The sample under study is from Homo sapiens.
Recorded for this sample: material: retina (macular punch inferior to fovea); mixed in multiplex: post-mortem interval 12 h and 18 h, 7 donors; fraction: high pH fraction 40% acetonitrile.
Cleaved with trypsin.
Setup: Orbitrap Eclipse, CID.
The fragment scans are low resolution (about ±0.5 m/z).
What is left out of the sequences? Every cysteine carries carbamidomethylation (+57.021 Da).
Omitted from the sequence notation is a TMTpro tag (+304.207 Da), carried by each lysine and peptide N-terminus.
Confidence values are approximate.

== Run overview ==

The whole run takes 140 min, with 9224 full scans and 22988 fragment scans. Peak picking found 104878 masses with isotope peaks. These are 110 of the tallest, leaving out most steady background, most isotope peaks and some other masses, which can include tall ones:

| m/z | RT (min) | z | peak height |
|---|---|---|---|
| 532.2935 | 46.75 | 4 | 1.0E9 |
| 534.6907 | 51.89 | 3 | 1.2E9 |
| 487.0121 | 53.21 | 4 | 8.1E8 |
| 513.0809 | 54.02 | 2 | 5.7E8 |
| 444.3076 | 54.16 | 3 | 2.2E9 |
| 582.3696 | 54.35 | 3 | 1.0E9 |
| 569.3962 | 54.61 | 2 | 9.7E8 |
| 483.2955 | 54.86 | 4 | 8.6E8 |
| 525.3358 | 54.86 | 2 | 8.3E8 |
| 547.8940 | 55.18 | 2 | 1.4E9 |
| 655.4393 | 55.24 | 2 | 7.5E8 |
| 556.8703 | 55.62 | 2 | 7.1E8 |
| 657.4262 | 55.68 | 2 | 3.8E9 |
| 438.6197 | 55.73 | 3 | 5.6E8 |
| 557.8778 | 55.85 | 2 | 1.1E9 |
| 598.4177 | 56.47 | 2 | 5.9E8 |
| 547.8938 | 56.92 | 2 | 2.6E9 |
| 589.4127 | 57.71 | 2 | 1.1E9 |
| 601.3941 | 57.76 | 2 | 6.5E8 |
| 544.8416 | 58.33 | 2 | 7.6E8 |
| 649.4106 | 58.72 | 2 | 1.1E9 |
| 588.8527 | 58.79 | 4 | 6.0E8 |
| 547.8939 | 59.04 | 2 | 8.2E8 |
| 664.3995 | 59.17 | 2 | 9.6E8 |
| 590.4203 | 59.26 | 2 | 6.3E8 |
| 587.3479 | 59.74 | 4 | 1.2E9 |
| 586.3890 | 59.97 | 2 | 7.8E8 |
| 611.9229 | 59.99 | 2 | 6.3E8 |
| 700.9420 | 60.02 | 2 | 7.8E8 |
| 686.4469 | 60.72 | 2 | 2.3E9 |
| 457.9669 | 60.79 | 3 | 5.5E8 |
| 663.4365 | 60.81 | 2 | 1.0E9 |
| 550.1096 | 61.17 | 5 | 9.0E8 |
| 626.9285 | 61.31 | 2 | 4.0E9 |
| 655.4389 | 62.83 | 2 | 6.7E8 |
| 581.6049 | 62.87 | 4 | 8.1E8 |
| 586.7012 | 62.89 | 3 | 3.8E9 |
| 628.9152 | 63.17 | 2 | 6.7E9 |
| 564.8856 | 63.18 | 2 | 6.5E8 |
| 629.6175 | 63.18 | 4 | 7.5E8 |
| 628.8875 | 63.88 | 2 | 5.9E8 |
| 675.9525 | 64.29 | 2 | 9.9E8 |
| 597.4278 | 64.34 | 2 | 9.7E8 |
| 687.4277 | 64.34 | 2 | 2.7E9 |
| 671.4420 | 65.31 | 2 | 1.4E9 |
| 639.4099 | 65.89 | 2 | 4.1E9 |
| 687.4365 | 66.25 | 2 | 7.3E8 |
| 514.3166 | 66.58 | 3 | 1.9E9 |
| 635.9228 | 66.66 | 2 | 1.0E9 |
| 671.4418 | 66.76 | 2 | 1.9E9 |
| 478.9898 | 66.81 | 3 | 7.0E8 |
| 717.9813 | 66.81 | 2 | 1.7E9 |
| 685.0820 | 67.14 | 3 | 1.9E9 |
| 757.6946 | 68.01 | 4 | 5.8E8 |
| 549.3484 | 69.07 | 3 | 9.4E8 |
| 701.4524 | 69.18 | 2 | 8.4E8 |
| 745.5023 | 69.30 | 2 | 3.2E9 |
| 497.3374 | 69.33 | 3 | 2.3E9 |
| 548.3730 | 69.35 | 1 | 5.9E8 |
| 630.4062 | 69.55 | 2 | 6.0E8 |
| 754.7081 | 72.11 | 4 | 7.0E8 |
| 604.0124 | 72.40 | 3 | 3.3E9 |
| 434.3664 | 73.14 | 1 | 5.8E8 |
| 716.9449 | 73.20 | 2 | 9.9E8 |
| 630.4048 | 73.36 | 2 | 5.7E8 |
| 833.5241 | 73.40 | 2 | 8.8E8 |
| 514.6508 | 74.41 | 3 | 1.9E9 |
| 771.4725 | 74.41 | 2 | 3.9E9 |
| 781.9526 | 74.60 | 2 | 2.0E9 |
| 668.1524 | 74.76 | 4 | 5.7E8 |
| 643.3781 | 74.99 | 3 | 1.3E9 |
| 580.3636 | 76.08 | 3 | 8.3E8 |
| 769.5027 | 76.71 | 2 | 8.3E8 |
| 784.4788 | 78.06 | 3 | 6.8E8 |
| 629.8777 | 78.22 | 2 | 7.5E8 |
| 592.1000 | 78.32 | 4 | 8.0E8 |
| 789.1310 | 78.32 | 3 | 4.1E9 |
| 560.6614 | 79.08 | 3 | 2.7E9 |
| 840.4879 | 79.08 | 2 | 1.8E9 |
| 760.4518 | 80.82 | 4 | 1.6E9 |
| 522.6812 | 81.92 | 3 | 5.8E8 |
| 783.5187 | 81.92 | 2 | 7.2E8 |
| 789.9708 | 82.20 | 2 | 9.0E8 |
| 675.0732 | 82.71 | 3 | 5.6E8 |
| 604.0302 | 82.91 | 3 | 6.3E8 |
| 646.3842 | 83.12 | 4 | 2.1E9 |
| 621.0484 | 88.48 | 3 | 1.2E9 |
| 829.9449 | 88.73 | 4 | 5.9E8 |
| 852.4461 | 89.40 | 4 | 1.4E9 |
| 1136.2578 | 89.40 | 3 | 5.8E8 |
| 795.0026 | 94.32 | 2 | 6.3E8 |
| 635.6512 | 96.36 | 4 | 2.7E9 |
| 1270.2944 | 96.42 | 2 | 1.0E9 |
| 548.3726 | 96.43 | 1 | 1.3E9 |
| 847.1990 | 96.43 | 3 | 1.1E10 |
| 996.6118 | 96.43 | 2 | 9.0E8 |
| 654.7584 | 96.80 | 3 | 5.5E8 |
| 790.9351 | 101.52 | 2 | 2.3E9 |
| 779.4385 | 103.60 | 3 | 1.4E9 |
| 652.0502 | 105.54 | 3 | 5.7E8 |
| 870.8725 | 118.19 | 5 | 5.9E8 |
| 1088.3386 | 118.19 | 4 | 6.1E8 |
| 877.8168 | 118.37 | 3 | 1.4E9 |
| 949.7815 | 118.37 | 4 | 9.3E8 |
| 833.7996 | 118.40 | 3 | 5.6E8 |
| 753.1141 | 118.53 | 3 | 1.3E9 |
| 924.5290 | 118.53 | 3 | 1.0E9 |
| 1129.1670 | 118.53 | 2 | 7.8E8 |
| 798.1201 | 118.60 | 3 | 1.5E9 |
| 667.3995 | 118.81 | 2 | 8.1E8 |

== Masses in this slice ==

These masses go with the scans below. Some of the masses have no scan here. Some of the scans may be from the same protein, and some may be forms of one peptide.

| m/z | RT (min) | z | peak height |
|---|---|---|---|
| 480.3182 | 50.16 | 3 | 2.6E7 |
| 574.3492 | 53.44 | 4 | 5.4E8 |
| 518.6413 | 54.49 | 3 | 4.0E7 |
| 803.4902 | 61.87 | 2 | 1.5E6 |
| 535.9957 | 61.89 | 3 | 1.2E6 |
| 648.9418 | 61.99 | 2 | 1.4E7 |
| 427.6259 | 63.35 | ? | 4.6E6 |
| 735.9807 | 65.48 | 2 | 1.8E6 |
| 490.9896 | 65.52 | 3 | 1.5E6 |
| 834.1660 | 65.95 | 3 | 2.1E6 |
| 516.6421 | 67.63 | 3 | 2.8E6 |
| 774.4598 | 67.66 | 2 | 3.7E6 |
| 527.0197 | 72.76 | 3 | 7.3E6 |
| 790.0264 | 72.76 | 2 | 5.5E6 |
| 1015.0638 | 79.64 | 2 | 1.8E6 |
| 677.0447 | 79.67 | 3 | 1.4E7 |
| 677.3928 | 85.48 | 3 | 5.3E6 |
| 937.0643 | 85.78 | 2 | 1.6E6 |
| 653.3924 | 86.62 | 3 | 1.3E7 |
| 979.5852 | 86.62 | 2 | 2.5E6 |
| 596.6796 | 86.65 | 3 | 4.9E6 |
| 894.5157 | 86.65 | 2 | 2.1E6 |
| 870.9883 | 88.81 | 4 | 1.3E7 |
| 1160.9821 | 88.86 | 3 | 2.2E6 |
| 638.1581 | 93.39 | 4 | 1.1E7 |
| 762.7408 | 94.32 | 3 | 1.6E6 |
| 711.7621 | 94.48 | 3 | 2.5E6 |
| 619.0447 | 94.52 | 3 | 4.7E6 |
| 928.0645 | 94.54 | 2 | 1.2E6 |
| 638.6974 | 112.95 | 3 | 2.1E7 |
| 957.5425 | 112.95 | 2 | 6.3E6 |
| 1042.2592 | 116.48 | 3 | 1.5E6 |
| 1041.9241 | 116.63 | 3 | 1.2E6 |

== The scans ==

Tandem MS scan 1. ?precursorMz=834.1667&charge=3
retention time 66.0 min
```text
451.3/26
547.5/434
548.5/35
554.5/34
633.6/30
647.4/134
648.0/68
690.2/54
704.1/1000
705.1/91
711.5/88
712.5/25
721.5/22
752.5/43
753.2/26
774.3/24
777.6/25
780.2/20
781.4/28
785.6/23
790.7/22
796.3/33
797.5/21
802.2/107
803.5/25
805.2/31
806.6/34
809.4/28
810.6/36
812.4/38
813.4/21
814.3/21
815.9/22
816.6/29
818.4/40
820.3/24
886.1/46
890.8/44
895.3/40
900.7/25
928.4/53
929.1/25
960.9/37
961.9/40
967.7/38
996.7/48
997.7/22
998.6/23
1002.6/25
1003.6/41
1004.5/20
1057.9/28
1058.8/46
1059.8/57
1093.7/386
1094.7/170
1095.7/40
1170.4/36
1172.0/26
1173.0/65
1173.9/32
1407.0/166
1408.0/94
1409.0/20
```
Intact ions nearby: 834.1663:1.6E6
Possible sequences:
- KIQEWIPPSTPYK at M+1, 99%
From: NADH dehydrogenase [ubiquinone] 1 alpha subcomplex subunit 12 (NDUFA12, Q9UI09)
Annotation:
451.3 y(1)
547.5 y(7)^2
647.4 b(5)^2
704.1 b(6)^2
711.5 y(3)
712.5 y(3) M+1
812.4 y(4)
813.4 y(4) M+1
895.3 b(10)^2
996.7 y(6)
997.7 y(6) M+1
1093.7 y(7)
1094.7 y(7) M+1
1407.0 b(6)
1408.0 b(6) M+1

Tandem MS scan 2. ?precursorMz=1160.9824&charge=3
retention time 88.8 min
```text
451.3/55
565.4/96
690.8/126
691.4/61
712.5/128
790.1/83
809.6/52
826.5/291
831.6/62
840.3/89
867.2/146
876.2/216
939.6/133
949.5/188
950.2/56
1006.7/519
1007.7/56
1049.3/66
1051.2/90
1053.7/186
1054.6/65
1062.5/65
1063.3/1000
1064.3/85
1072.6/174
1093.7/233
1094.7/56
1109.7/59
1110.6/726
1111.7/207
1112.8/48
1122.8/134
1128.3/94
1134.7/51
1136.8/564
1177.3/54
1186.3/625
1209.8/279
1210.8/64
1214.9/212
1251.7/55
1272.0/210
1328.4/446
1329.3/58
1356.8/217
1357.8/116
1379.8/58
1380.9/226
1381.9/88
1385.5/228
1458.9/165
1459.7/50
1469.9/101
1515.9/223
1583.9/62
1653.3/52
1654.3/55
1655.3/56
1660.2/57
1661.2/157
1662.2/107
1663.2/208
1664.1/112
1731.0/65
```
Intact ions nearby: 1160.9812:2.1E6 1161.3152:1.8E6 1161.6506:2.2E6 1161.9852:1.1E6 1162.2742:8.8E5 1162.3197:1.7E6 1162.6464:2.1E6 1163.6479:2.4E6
Possible sequences:
- QKVEGTEPTTAFNLFVGNLNFNK, 99%
From: Nucleolin (NCL, P19338)
Annotation:
451.3 y(1)
565.4 y(2)
690.8 b(7)^2
712.5 y(3)
790.1 b(9)^2
809.6 y(4)-NH3
826.5 y(4)
867.2 b(11)-H2O^2
876.2 b(11)^2
939.6 y(5)
949.5 b(12)^2
1006.7 b(13)^2
1051.2 y(16)^2
1053.7 y(6)
1054.6 y(6) M+1
1063.3 b(14)^2
1093.7 b(4)
1094.7 b(4) M+1
1110.6 y(7)
1111.7 y(7) M+1
1122.8 a(5)
1136.8 b(15)^2
1177.3 b(16)-H2O^2
1186.3 b(16)^2
1209.8 y(8)
1210.8 y(8) M+1
1214.9 b(17)^2
1251.7 b(6)
1272.0 b(18)^2
1328.4 b(19)^2
1356.8 y(9)
1357.8 y(9) M+1
1380.9 b(7)
1381.9 b(7) M+1
1385.5 b(20)^2
1458.9 b(21)^2
1469.9 y(10)
1515.9 b(22)^2 or y(22)-H2O^2
1583.9 y(11)
1731.0 y(12)

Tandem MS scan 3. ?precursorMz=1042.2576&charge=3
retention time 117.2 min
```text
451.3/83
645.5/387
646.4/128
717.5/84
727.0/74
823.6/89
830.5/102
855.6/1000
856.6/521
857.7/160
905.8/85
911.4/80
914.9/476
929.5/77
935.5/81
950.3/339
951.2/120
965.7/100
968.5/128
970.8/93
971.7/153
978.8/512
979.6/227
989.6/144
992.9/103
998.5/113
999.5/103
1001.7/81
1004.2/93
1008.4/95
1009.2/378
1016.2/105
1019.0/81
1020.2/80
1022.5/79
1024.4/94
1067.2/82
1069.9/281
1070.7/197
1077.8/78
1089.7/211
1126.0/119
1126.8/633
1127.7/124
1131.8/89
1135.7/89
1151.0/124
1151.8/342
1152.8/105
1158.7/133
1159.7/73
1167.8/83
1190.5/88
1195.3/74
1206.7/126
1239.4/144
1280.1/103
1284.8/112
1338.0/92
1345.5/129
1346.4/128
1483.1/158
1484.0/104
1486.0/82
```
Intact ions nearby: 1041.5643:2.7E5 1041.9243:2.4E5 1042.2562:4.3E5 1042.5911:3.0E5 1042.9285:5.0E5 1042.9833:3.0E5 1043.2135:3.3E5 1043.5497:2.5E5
Possible sequences:
- YSDFDLLNNSLQIAGLSLPLPPK at M+1, 30%
- YSDFDLLNN[Deamidated]SLQIAGLSLPLPPK, 15%
- YSDFDLLN[Deamidated]NSLQIAGLSLPLPPK, 15%
- anything else, 40%
From: PX domain-containing protein kinase-like protein (PXK, Q7Z7A4), if the peptide is right
Annotation, assuming the first:
451.3 y(1)
645.5 y(3)
646.4 y(3) M+1
855.6 y(5)
856.6 y(5) M+1
914.9 b(13)^2
950.3 b(14)^2
968.5 y(6)
978.8 b(15)^2
1069.9 b(17)-H2O^2
1151.8 y(8)-NH3
1152.8 y(8)-NH3 M+1
1158.7 b(7)
1159.7 b(7) M+1

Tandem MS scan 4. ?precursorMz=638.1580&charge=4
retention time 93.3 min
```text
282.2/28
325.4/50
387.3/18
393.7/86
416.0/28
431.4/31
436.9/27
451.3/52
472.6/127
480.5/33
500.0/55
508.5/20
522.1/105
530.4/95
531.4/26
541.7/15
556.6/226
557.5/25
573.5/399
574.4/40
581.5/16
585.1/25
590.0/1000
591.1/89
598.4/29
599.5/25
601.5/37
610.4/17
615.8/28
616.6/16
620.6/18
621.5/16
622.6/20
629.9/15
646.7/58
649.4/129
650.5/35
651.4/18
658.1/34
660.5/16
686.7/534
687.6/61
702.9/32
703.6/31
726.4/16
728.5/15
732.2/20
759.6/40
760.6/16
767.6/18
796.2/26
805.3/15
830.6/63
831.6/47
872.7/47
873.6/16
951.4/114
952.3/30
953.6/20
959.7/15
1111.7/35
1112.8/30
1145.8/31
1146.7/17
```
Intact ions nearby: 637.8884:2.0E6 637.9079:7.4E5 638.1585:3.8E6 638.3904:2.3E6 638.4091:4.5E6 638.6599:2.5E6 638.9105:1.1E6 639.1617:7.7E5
Possible sequences:
- LLEVLSGEILPKPTK, 99%
From: Spectrin beta chain, non-erythrocytic 2 (SPTBN2, O15020)
Annotation:
325.4 y(3)^2
451.3 y(1)
573.5 b(8)^2
590.0 y(5)^2
649.4 y(3)
650.5 y(3) M+1
686.7 b(10)^2
759.6 b(4)
760.6 b(4) M+1
796.2 y(9)^2
872.7 b(5)
873.6 b(5) M+1
951.4 b(12)^2
1145.8 b(8)
1146.7 b(8) M+1

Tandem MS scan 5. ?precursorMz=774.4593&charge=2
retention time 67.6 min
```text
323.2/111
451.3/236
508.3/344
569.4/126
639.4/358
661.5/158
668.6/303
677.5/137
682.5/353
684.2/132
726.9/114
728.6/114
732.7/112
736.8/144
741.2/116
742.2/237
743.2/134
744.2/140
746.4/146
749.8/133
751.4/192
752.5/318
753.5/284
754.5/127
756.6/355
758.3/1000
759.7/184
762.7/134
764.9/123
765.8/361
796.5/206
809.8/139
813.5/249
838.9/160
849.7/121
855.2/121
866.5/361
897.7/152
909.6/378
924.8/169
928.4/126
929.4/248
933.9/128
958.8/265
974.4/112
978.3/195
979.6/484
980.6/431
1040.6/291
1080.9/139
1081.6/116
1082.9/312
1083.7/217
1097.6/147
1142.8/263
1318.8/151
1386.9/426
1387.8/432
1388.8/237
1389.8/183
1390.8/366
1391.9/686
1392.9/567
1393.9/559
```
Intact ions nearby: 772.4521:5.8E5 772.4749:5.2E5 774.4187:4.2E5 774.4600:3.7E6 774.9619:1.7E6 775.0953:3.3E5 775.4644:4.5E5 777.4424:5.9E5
Possible sequences:
- TYLNLMGK, 99%
From: Plakophilin-1 (PKP1, Q13835)
Annotation:
451.3 y(1)
508.3 y(2)
569.4 b(2)
639.4 y(3)
682.5 b(3)
752.5 y(4)
765.8 precursor-H2O^2
796.5 b(4)
866.5 y(5)
909.6 b(5)
979.6 y(6)
1040.6 b(6)
1097.6 b(7)
1142.8 y(7)

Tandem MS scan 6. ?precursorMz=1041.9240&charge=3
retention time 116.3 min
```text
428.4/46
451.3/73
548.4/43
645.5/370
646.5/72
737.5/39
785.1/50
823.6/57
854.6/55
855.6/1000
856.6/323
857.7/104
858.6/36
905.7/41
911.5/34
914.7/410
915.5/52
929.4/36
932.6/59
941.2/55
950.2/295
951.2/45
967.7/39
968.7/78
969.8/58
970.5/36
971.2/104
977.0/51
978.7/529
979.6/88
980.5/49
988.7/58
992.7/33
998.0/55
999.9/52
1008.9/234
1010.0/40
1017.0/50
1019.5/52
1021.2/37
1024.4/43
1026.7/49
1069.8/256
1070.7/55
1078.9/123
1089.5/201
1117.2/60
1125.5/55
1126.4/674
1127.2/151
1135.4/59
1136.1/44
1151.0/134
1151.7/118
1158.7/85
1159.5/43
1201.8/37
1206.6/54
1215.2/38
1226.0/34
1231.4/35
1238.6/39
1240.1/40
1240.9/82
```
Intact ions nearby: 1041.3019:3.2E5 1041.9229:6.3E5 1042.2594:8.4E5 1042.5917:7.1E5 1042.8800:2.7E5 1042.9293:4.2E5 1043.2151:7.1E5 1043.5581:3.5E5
Possible sequences:
- YSDFDLLNNSLQIAGLSLPLPPK, 90%
From: PX domain-containing protein kinase-like protein (PXK, Q7Z7A4)
Annotation:
451.3 y(1)
548.4 y(2)
645.5 y(3)
646.5 y(3) M+1
855.6 y(5)
856.6 y(5) M+1
914.7 b(13)^2
932.6 b(5)
950.2 b(14)^2
968.7 y(6)
969.8 y(6) M+1
978.7 b(15)^2
1069.8 b(17)-H2O^2
1078.9 b(17)^2
1126.4 b(18)-H2O^2
1151.7 y(8)-NH3
1158.7 b(7)
1159.5 b(7) M+1
1226.0 y(9)

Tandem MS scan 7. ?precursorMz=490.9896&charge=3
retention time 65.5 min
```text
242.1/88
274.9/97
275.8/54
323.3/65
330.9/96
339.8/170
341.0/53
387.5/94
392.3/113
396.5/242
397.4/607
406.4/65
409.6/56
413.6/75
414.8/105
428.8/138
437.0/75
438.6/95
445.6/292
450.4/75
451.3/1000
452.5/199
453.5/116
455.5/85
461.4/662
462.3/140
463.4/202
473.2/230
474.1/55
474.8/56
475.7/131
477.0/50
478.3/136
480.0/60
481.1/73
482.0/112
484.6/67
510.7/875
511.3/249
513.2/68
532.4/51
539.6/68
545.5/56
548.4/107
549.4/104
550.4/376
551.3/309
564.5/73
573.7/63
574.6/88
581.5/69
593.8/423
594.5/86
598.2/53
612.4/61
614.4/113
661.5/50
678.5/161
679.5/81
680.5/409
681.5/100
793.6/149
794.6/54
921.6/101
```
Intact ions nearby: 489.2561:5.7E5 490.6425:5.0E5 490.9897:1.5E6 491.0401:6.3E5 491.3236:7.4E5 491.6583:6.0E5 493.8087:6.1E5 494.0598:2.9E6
Possible sequences:
- YIVIQVK, 98%
From: Ral GTPase-activating protein subunit alpha-1 (RALGAPA1, Q6GYQ0)
Annotation:
339.8 y(3)^2
396.5 y(4)^2
397.4 b(4)^2
451.3 y(1)
452.5 y(1) M+1
461.4 b(5)^2
510.7 b(6)^2
532.4 y(2)-H2O
550.4 y(2)
581.5 b(2)
661.5 y(3)-NH3
678.5 y(3)
679.5 y(3) M+1
680.5 b(3)
681.5 b(3) M+1
793.6 b(4)
794.6 b(4) M+1
921.6 b(5)

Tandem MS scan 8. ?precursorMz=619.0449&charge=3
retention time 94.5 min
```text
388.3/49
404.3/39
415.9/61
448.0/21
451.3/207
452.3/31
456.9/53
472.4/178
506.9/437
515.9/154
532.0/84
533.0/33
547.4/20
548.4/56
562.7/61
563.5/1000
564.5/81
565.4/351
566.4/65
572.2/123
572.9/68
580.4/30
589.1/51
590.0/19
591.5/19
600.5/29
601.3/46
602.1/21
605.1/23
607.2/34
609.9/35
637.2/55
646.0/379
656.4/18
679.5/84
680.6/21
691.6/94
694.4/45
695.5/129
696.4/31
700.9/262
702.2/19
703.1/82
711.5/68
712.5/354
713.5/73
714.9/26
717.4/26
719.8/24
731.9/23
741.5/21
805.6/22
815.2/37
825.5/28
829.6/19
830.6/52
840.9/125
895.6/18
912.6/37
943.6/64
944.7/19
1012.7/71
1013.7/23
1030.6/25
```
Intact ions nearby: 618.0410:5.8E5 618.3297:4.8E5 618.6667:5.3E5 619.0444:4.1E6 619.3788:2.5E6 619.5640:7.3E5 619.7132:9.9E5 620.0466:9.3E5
Possible sequences:
- VPSELISLFNK, 99%
From: Armadillo repeat-containing X-linked protein 1 (ARMCX1, Q9P291)
Annotation:
404.3 b(1)
451.3 y(1)
452.3 y(1) M+1
456.9 y(5)^2
472.4 b(6)^2
506.9 b(7)-H2O^2
515.9 b(7)^2
563.5 b(8)-H2O^2
565.4 y(2)
566.4 y(2) M+1
572.2 b(8)^2
646.0 b(9)^2
695.5 y(3)-NH3
696.4 y(3)-NH3 M+1
703.1 b(10)^2
712.5 y(3)
713.5 y(3) M+1
717.4 b(4)
825.5 y(4)
830.6 b(5)
912.6 y(5)
943.6 b(6)
944.7 b(6) M+1
1030.6 b(7)

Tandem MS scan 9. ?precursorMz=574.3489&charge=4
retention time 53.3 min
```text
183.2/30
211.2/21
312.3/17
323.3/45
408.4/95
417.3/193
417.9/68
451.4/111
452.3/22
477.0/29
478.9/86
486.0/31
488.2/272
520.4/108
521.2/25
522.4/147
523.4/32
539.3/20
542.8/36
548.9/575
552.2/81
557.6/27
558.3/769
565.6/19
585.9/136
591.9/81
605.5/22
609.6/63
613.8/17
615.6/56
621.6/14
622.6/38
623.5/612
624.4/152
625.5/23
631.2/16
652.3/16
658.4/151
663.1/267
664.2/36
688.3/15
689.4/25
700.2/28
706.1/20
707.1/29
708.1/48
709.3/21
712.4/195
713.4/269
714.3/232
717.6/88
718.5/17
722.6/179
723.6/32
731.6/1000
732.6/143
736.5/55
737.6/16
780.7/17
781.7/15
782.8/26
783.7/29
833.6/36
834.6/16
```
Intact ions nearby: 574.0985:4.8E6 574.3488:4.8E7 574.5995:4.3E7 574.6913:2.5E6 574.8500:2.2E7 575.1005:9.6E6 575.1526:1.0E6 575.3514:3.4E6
Possible sequences: unknown

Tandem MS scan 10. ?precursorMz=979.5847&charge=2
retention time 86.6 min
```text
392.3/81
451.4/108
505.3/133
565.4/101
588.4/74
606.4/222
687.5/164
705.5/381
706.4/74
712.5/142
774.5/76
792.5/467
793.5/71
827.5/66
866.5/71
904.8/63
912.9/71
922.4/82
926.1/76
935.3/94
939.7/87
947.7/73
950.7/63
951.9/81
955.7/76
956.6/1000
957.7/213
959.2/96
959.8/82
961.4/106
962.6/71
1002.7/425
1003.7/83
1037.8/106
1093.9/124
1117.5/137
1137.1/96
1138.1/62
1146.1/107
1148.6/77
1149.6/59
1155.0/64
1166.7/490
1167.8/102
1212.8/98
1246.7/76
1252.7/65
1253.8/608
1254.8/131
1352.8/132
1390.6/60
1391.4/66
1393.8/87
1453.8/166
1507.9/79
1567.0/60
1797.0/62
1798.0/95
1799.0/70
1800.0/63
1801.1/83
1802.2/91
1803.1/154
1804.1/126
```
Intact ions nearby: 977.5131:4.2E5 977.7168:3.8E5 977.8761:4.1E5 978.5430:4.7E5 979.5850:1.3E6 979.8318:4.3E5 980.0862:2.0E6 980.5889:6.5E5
Possible sequences:
- SITVSPIPFFNK, 99%
From: Auxilin (DNAJC6, O75061)
Annotation:
392.3 b(1)
451.4 y(1)
505.3 b(2)
565.4 y(2)
588.4 b(3)-H2O
606.4 b(3)
687.5 b(4)-H2O
705.5 b(4)
706.4 b(4) M+1
712.5 y(3)
774.5 b(5)-H2O
792.5 b(5)
793.5 b(5) M+1
956.6 y(5)
957.7 y(5) M+1
1002.7 b(7)
1003.7 b(7) M+1
1166.7 y(7)
1167.8 y(7) M+1
1246.7 b(9)
1253.8 y(8)
1254.8 y(8) M+1
1352.8 y(9)
1393.8 b(10)
1453.8 y(10)
1507.9 b(11)
1567.0 y(11)

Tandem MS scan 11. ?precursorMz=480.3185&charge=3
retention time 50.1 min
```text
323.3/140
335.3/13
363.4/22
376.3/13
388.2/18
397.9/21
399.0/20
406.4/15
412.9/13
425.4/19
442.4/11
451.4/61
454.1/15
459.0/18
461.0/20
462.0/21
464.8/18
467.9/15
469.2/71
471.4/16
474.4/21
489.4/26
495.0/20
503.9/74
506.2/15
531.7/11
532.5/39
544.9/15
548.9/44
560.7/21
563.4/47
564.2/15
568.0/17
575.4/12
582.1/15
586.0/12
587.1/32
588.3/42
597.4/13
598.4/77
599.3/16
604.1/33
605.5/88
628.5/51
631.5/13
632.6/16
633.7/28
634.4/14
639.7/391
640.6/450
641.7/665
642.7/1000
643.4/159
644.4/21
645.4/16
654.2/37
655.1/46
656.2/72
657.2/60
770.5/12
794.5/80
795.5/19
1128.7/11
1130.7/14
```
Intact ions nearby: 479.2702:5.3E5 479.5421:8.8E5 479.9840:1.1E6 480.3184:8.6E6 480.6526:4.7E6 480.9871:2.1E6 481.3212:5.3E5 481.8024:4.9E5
Possible sequences:
- ALRPVFK, 90%
From: Guanine nucleotide-binding protein subunit beta-5 (GNB5, O14775)
Annotation:
323.3 b(3)^2
397.9 y(4)^2
451.4 y(1)
474.4 precursor-H2O^3
489.4 b(2)
495.0 b(6)^2
532.5 y(6)^2
598.4 y(2)
599.3 y(2) M+1
628.5 b(3)-NH3
794.5 y(4)
795.5 y(4) M+1

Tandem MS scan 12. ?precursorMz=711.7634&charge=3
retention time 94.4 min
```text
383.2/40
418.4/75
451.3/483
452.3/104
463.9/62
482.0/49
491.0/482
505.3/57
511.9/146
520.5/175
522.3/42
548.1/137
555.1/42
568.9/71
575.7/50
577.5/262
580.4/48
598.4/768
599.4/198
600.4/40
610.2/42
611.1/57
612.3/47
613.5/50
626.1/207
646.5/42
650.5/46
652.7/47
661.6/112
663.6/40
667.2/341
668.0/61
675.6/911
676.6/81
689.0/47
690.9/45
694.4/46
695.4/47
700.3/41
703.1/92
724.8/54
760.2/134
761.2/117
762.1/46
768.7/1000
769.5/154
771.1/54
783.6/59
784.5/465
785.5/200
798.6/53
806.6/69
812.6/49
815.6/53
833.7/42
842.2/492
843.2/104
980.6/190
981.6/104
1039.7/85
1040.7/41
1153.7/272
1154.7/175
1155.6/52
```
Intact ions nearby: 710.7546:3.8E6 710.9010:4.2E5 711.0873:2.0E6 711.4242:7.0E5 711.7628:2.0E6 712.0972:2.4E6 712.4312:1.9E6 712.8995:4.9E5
Possible sequences:
- ISPPLNLNPVWFK, 99%
From: Hydroxysteroid dehydrogenase-like protein 2 (HSDL2, Q6YN16)
Annotation:
418.4 b(1)
451.3 y(1)
452.3 y(1) M+1
463.9 b(6)^2
491.0 y(5)^2
505.3 b(2)
520.5 b(7)^2
548.1 y(6)^2
577.5 b(8)^2
580.4 y(2)-H2O
598.4 y(2)
599.4 y(2) M+1
626.1 b(9)^2
661.6 y(8)^2
675.6 b(10)^2
768.7 b(11)^2
784.5 y(3)
785.5 y(3) M+1
812.6 b(5)
842.2 b(12)^2
980.6 y(5)
981.6 y(5) M+1
1039.7 b(7)
1040.7 b(7) M+1
1153.7 b(8)
1154.7 b(8) M+1

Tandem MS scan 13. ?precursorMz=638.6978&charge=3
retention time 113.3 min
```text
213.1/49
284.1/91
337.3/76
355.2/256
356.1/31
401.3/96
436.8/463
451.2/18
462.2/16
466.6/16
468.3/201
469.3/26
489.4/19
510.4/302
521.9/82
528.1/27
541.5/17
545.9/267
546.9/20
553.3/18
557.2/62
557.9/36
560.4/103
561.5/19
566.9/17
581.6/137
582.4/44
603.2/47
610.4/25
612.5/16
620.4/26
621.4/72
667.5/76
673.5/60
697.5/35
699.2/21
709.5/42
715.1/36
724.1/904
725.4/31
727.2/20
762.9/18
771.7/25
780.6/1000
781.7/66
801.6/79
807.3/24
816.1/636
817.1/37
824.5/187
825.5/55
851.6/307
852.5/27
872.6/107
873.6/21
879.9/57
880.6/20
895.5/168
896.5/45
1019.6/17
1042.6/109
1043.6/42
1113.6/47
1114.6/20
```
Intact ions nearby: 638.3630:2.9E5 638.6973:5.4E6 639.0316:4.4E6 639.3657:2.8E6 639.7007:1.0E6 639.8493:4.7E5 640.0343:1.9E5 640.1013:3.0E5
Possible sequences:
- IAALQAFADQLIAAGH, 99%
From: Spectrin alpha chain, non-erythrocytic 1 (SPTAN1, Q13813)
Annotation:
213.1 y(2)
284.1 y(3)
355.2 y(4)
356.1 y(4) M+1
401.3 b(5)^2
436.8 b(6)^2
468.3 y(5)
469.3 y(5) M+1
489.4 b(2)
510.4 b(7)^2
521.9 y(10)^2
545.9 b(8)^2
560.4 b(3)
561.5 b(3) M+1
581.6 y(6)
582.4 y(6) M+1
621.4 y(12)^2
667.5 b(10)^2
673.5 b(4)
709.5 y(7)
715.1 b(11)-H2O^2
724.1 b(11)^2
780.6 b(12)^2
801.6 b(5)
816.1 b(13)^2
824.5 y(8)
825.5 y(8) M+1
851.6 b(14)^2
872.6 b(6)
873.6 b(6) M+1
895.5 y(9)
896.5 y(9) M+1
1019.6 b(7)
1042.6 y(10)
1043.6 y(10) M+1
1113.6 y(11)
1114.6 y(11) M+1

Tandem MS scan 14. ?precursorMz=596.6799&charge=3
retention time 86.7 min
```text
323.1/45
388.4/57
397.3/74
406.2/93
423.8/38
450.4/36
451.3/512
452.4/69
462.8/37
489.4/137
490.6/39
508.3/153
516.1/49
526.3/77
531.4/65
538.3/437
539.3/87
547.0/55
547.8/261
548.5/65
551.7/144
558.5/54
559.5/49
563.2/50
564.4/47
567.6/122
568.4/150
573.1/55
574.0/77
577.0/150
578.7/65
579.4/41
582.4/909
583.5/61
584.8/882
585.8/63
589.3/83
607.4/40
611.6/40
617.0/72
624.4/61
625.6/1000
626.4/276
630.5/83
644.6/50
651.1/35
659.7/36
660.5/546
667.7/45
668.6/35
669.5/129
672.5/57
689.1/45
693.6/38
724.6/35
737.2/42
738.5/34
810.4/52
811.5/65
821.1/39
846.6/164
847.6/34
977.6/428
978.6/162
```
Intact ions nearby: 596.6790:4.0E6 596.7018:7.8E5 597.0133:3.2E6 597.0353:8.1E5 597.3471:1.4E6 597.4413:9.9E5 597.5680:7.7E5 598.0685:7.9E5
Possible sequences:
- LLLSDMWSSK, 99%
From: Plakophilin-1 (PKP1, Q13835)
Annotation:
406.2 y(4)^2
423.8 b(5)^2
451.3 y(1)
452.4 y(1) M+1
489.4 b(6)^2
531.4 b(2)
538.3 y(2)
539.3 y(2) M+1
582.4 b(7)^2
607.4 y(3)-H2O
625.6 y(3) or b(8)^2
644.6 b(3)
660.5 b(9)-H2O^2
669.5 b(9)^2
811.5 y(4)
846.6 b(5)
847.6 b(5) M+1
977.6 b(6)
978.6 b(6) M+1

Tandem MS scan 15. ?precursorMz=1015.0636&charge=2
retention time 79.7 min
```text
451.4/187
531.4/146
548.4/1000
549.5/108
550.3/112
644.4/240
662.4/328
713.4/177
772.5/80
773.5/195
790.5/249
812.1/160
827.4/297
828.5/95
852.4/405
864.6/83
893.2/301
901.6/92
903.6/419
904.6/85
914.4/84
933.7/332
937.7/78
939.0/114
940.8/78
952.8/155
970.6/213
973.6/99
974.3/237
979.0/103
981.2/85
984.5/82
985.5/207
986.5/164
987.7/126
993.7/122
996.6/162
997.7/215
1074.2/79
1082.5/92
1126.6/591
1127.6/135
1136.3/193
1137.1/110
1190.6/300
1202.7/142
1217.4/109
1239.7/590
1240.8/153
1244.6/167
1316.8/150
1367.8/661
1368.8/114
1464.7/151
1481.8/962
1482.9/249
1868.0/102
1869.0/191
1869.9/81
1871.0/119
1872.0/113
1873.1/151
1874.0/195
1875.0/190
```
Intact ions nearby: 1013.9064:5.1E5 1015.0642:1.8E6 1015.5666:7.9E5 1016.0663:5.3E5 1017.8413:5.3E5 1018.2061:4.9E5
Possible sequences:
- NMYNWLLQNPK, 99%
From: Auxilin (DNAJC6, O75061)
Annotation:
451.4 y(1)
531.4 y(2)-NH3
548.4 y(2)
549.5 y(2) M+1
550.3 b(2)
644.4 y(3)-H2O
662.4 y(3)
713.4 b(3)
772.5 y(4)-H2O
773.5 y(4)-NH3
790.5 y(4)
827.4 b(4)
828.5 b(4) M+1
903.6 y(5)
904.6 y(5) M+1
1126.6 b(6)
1127.6 b(6) M+1
1202.7 y(7)
1239.7 b(7)
1240.8 b(7) M+1
1316.8 y(8)
1367.8 b(8)
1368.8 b(8) M+1
1464.7 b(9)-NH3
1481.8 b(9)
1482.9 b(9) M+1

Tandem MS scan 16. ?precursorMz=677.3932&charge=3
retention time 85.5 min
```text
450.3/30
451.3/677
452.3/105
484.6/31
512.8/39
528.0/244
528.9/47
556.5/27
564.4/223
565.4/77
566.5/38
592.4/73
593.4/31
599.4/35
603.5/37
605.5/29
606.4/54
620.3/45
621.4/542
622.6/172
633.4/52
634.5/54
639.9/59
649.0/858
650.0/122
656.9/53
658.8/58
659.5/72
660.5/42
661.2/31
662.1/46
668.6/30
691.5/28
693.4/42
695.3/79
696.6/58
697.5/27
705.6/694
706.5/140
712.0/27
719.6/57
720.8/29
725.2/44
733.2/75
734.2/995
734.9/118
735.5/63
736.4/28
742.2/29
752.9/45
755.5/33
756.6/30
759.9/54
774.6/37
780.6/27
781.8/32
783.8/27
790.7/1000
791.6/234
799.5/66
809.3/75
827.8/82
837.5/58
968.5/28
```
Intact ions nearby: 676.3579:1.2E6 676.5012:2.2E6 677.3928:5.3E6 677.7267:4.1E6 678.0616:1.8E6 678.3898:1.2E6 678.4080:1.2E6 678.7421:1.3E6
Possible sequences:
- GLMSSGMSQLIGLK, 99%
From: Plakophilin-1 (PKP1, Q13835)
Annotation:
451.3 y(1)
452.3 y(1) M+1
528.0 b(8)^2
564.4 y(2)
565.4 y(2) M+1
606.4 b(3)
621.4 y(3)
622.6 y(3) M+1
649.0 b(10)^2
693.4 b(4)
705.6 b(11)^2
734.2 b(12)^2
790.7 b(13)^2
837.5 b(6)
968.5 b(7)

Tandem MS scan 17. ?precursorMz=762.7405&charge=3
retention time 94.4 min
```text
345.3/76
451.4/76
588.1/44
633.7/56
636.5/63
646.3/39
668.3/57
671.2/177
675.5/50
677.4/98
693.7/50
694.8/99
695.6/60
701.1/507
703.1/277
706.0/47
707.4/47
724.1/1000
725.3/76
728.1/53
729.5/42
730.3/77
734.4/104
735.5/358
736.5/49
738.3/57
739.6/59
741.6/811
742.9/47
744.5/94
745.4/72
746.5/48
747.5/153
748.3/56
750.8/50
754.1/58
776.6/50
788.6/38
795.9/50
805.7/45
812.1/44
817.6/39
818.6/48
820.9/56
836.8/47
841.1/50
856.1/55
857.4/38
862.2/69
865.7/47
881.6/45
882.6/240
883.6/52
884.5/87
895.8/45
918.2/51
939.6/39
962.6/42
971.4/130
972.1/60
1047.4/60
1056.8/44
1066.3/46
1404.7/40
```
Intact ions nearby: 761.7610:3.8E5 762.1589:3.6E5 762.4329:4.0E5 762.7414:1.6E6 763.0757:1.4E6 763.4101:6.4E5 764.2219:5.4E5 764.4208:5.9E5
Possible sequences:
- FALVFPLM[Oxidation]YHTWN[Deamidated]GIR, 98%
From: Succinate dehydrogenase cytochrome b560 subunit, mitochondrial (SDHC, Q99643)
Annotation:
345.3 y(3)
636.5 b(3)
646.3 y(5)
703.1 y(11)^2
729.5 y(6)-H2O
735.5 b(4)
736.5 b(4) M+1
747.5 y(6)
748.3 y(6) M+1
776.6 y(12)^2
820.9 b(11)^2
882.6 b(5) or y(14)^2
884.5 y(7)
918.2 y(15)^2
971.4 b(13)^2
1056.8 b(15)^2
1404.7 y(11)

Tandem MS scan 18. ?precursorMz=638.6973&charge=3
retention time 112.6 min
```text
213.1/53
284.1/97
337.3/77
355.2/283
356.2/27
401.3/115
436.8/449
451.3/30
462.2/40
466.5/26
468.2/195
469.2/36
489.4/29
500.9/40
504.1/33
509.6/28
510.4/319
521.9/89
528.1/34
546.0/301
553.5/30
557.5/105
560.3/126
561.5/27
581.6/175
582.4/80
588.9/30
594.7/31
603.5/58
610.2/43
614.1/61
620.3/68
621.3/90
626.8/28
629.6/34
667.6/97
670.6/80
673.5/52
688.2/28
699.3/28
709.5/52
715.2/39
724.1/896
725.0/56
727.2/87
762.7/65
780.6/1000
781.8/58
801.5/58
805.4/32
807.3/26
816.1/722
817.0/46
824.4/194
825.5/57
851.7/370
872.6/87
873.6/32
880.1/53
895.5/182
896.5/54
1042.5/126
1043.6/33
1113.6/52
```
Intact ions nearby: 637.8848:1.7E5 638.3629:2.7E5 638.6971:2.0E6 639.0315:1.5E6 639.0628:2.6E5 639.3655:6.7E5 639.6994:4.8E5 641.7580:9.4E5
Same precursor as scan 13. Shared peaks include that scan's y(5), y(7), y(8), y(9), y(10), y(10)^2, y(11) and y(12)^2.
Possible sequences:
- IAALQAFADQLIAAGH, 99%
From: Spectrin alpha chain, non-erythrocytic 1 (SPTAN1, Q13813)
Annotation:
213.1 y(2)
284.1 y(3)
355.2 y(4)
356.2 y(4) M+1
401.3 b(5)^2
436.8 b(6)^2
468.2 y(5)
469.2 y(5) M+1
489.4 b(2)
510.4 b(7)^2
521.9 y(10)^2
546.0 b(8)^2
557.5 y(11)^2
560.3 b(3)
561.5 b(3) M+1
603.5 b(9)^2
621.3 y(12)^2
667.6 b(10)^2
673.5 b(4)
709.5 y(7)
724.1 b(11)^2
780.6 b(12)^2
801.5 b(5)
816.1 b(13)^2
824.4 y(8)
825.5 y(8) M+1
851.7 b(14)^2
872.6 b(6)
873.6 b(6) M+1
880.1 b(15)^2
895.5 y(9)
896.5 y(9) M+1
1042.5 y(10)
1043.6 y(10) M+1
1113.6 y(11)

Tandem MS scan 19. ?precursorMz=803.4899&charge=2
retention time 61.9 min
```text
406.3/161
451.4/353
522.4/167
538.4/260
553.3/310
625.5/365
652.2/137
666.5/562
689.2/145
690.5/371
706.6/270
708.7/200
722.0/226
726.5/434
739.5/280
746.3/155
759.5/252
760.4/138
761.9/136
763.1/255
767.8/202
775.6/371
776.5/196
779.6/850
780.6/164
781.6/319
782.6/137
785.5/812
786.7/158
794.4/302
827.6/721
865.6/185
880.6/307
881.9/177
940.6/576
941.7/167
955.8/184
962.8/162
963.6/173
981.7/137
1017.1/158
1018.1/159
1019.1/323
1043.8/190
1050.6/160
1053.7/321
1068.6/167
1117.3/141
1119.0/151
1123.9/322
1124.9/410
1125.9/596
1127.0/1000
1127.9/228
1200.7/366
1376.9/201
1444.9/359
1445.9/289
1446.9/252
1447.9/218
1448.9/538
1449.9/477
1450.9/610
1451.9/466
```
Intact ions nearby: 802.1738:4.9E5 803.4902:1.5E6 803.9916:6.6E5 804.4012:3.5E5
Possible sequences:
- TFLLTTSSK, 99%
From: Tax1-binding protein 1 (TAX1BP1, Q86VP1)
Annotation:
406.3 b(1)
451.4 y(1)
538.4 y(2)
553.3 b(2)
625.5 y(3)
666.5 b(3)
726.5 y(4)
779.6 b(4)
780.6 b(4) M+1
794.4 precursor-H2O^2
827.6 y(5)
880.6 b(5)
940.6 y(6)
941.7 y(6) M+1
963.6 b(6)-H2O
981.7 b(6)
1050.6 b(7)-H2O
1053.7 y(7)
1068.6 b(7)
1200.7 y(8)

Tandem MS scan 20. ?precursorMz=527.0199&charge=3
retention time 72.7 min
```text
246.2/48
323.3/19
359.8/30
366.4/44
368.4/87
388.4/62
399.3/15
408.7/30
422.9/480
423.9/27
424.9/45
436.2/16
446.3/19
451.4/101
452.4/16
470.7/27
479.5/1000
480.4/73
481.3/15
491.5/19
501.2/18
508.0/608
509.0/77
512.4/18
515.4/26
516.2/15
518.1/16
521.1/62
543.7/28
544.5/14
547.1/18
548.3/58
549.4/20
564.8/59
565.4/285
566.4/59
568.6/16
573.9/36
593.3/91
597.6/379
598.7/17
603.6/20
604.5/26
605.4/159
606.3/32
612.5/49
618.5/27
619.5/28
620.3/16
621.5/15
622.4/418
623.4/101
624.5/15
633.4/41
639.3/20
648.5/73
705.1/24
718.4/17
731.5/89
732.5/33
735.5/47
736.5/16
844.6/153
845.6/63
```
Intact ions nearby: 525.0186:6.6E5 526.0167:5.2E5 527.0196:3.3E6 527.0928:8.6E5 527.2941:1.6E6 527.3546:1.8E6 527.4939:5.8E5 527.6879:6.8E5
Possible sequences:
- TVIILIGNK, 99%
From: Ras-related protein Rab-14 (RAB14, P61106)
Annotation:
366.4 b(4)^2
368.4 y(4)^2
422.9 b(5)^2
424.9 y(5)^2
451.4 y(1)
452.4 y(1) M+1
479.5 b(6)^2
508.0 b(7)^2
565.4 y(2)
566.4 y(2) M+1
605.4 y(3)-NH3
606.3 y(3)-NH3 M+1
618.5 b(3)
622.4 y(3)
623.4 y(3) M+1
731.5 b(4)
732.5 b(4) M+1
735.5 y(4)
736.5 y(4) M+1
844.6 b(5)
845.6 b(5) M+1

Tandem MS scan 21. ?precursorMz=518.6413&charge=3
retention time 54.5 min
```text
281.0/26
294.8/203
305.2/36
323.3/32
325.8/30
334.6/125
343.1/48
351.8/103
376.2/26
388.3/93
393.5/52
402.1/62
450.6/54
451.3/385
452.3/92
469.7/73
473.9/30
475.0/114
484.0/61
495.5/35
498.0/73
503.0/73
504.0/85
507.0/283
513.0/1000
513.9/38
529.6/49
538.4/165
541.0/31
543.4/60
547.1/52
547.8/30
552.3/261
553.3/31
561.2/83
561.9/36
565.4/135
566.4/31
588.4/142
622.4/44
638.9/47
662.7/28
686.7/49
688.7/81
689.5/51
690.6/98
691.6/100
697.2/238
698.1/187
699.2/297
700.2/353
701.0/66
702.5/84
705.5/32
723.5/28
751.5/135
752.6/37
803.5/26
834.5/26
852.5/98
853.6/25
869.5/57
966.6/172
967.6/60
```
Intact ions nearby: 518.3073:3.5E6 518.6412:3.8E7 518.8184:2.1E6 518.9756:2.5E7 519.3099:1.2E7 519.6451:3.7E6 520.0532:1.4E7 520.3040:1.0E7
Possible sequences:
- FIWTNHK, 99%
From: NADH dehydrogenase [ubiquinone] 1 alpha subcomplex subunit 12 (NDUFA12, Q9UI09)
Annotation:
294.8 y(2)^2
351.8 y(3)^2
451.3 y(1)
475.0 b(5)-H2O^2
495.5 y(5)^2
513.0 precursor-H2O^3
565.4 b(2)
566.4 b(2) M+1
588.4 y(2)
702.5 y(3)
723.5 a(3)
751.5 b(3)
752.6 b(3) M+1
803.5 y(4)
834.5 b(4)-H2O
852.5 b(4)
853.6 b(4) M+1
966.6 b(5)
967.6 b(5) M+1

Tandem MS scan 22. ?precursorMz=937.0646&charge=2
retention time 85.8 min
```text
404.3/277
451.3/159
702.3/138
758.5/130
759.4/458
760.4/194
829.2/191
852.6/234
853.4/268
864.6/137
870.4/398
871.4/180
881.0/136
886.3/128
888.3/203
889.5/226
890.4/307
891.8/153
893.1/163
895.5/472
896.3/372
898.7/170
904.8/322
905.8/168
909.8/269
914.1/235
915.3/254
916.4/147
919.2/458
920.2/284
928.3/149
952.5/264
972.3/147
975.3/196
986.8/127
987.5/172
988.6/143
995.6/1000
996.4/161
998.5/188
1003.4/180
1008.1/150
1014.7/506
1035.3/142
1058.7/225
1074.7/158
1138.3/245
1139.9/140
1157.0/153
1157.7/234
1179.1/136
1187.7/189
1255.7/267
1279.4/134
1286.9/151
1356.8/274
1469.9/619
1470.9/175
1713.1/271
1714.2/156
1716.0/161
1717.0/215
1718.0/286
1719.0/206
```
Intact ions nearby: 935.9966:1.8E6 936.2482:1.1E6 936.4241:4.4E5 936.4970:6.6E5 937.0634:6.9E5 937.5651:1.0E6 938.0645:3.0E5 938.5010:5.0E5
Possible sequences:
- VLTGNTIALVLGGGGAR, 99%
From: Patatin-like phospholipase domain-containing protein 6 (PNPLA6, Q8IY17)
Annotation:
404.3 b(1)
870.4 y(10)
871.4 y(10) M+1
890.4 b(6)
928.3 precursor-H2O^2
1074.7 b(8)
1187.7 b(9)
1255.7 y(14)
1286.9 b(10)
1356.8 y(15)
1469.9 y(16)
1470.9 y(16) M+1

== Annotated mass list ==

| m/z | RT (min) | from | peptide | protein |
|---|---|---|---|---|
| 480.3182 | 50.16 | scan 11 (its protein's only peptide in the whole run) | ALRPVFK | GNB5 (rests on one peptide) |
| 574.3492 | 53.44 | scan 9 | unknown | - |
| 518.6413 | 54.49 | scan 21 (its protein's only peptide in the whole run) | FIWTNHK | NDUFA12 (rests on one peptide) |
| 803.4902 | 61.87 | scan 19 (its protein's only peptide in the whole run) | TFLLTTSSK | TAX1BP1 (rests on one peptide) |
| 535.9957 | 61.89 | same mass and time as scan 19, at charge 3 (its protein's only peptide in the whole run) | TFLLTTSSK | TAX1BP1 (rests on one peptide) |
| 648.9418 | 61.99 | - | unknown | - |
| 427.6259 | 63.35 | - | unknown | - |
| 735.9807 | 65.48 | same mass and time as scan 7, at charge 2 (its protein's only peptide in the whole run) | YIVIQVK | RALGAPA1 (rests on one peptide) |
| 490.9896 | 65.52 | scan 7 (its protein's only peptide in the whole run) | YIVIQVK | RALGAPA1 (rests on one peptide) |
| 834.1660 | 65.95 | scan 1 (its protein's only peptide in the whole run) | KIQEWIPPSTPYK at M+1 | NDUFA12 (rests on one peptide) |
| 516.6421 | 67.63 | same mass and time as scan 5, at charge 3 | TYLNLMGK | PKP1 |
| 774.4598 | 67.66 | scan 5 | TYLNLMGK | PKP1 |
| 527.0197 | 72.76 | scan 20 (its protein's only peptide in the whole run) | TVIILIGNK | RAB14 (rests on one peptide) |
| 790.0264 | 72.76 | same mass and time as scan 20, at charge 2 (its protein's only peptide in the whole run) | TVIILIGNK | RAB14 (rests on one peptide) |
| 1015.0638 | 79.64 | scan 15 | NMYNWLLQNPK | DNAJC6 |
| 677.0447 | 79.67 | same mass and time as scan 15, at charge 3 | NMYNWLLQNPK | DNAJC6 |
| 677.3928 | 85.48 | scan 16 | GLMSSGMSQLIGLK | PKP1 |
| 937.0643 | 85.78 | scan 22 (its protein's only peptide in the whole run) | VLTGNTIALVLGGGGAR | PNPLA6 (rests on one peptide) |
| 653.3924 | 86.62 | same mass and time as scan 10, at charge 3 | SITVSPIPFFNK | DNAJC6 |
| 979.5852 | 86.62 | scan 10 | SITVSPIPFFNK | DNAJC6 |
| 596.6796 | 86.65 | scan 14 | LLLSDMWSSK | PKP1 |
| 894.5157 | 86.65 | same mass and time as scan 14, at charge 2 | LLLSDMWSSK | PKP1 |
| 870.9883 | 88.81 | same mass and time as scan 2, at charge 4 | QKVEGTEPTTAFNLFVGNLNFNK | NCL |
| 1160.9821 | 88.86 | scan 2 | QKVEGTEPTTAFNLFVGNLNFNK | NCL |
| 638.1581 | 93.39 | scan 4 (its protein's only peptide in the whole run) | LLEVLSGEILPKPTK | SPTBN2 (rests on one peptide) |
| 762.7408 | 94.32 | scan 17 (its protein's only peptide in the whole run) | FALVFPLM[Oxidation]YHTWN[Deamidated]GIR | SDHC (rests on one peptide) |
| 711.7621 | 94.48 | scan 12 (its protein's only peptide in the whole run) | ISPPLNLNPVWFK | HSDL2 (rests on one peptide) |
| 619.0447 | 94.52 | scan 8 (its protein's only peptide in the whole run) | VPSELISLFNK | ARMCX1 (rests on one peptide) |
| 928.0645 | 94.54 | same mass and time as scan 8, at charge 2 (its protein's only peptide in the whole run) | VPSELISLFNK | ARMCX1 (rests on one peptide) |
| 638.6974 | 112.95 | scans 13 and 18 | IAALQAFADQLIAAGH | SPTAN1 |
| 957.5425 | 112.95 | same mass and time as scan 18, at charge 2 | IAALQAFADQLIAAGH | SPTAN1 |
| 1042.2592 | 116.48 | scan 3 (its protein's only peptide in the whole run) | YSDFDLLNNSLQIAGLSLPLPPK at M+1 (only a guess) | PXK, if the peptide is right (rests on one peptide) |
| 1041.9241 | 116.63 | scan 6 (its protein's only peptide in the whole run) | YSDFDLLNNSLQIAGLSLPLPPK | PXK (rests on one peptide) |

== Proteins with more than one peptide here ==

- Scans 1 and 21: 2 peptides of NADH dehydrogenase [ubiquinone] 1 alpha subcomplex subunit 12 (NDUFA12, Q9UI09). These scans cover residues 108-114 and 133-145 of its 145 residues.
- Scans 5, 14 and 16: 3 peptides of Plakophilin-1 (PKP1, Q13835). These scans cover residues 551-558, 580-593 and 706-715 of its 747 residues.
- Scans 10 and 15: 2 peptides of Auxilin (DNAJC6, O75061). These scans cover residues 147-157 and 235-246 of its 913 residues.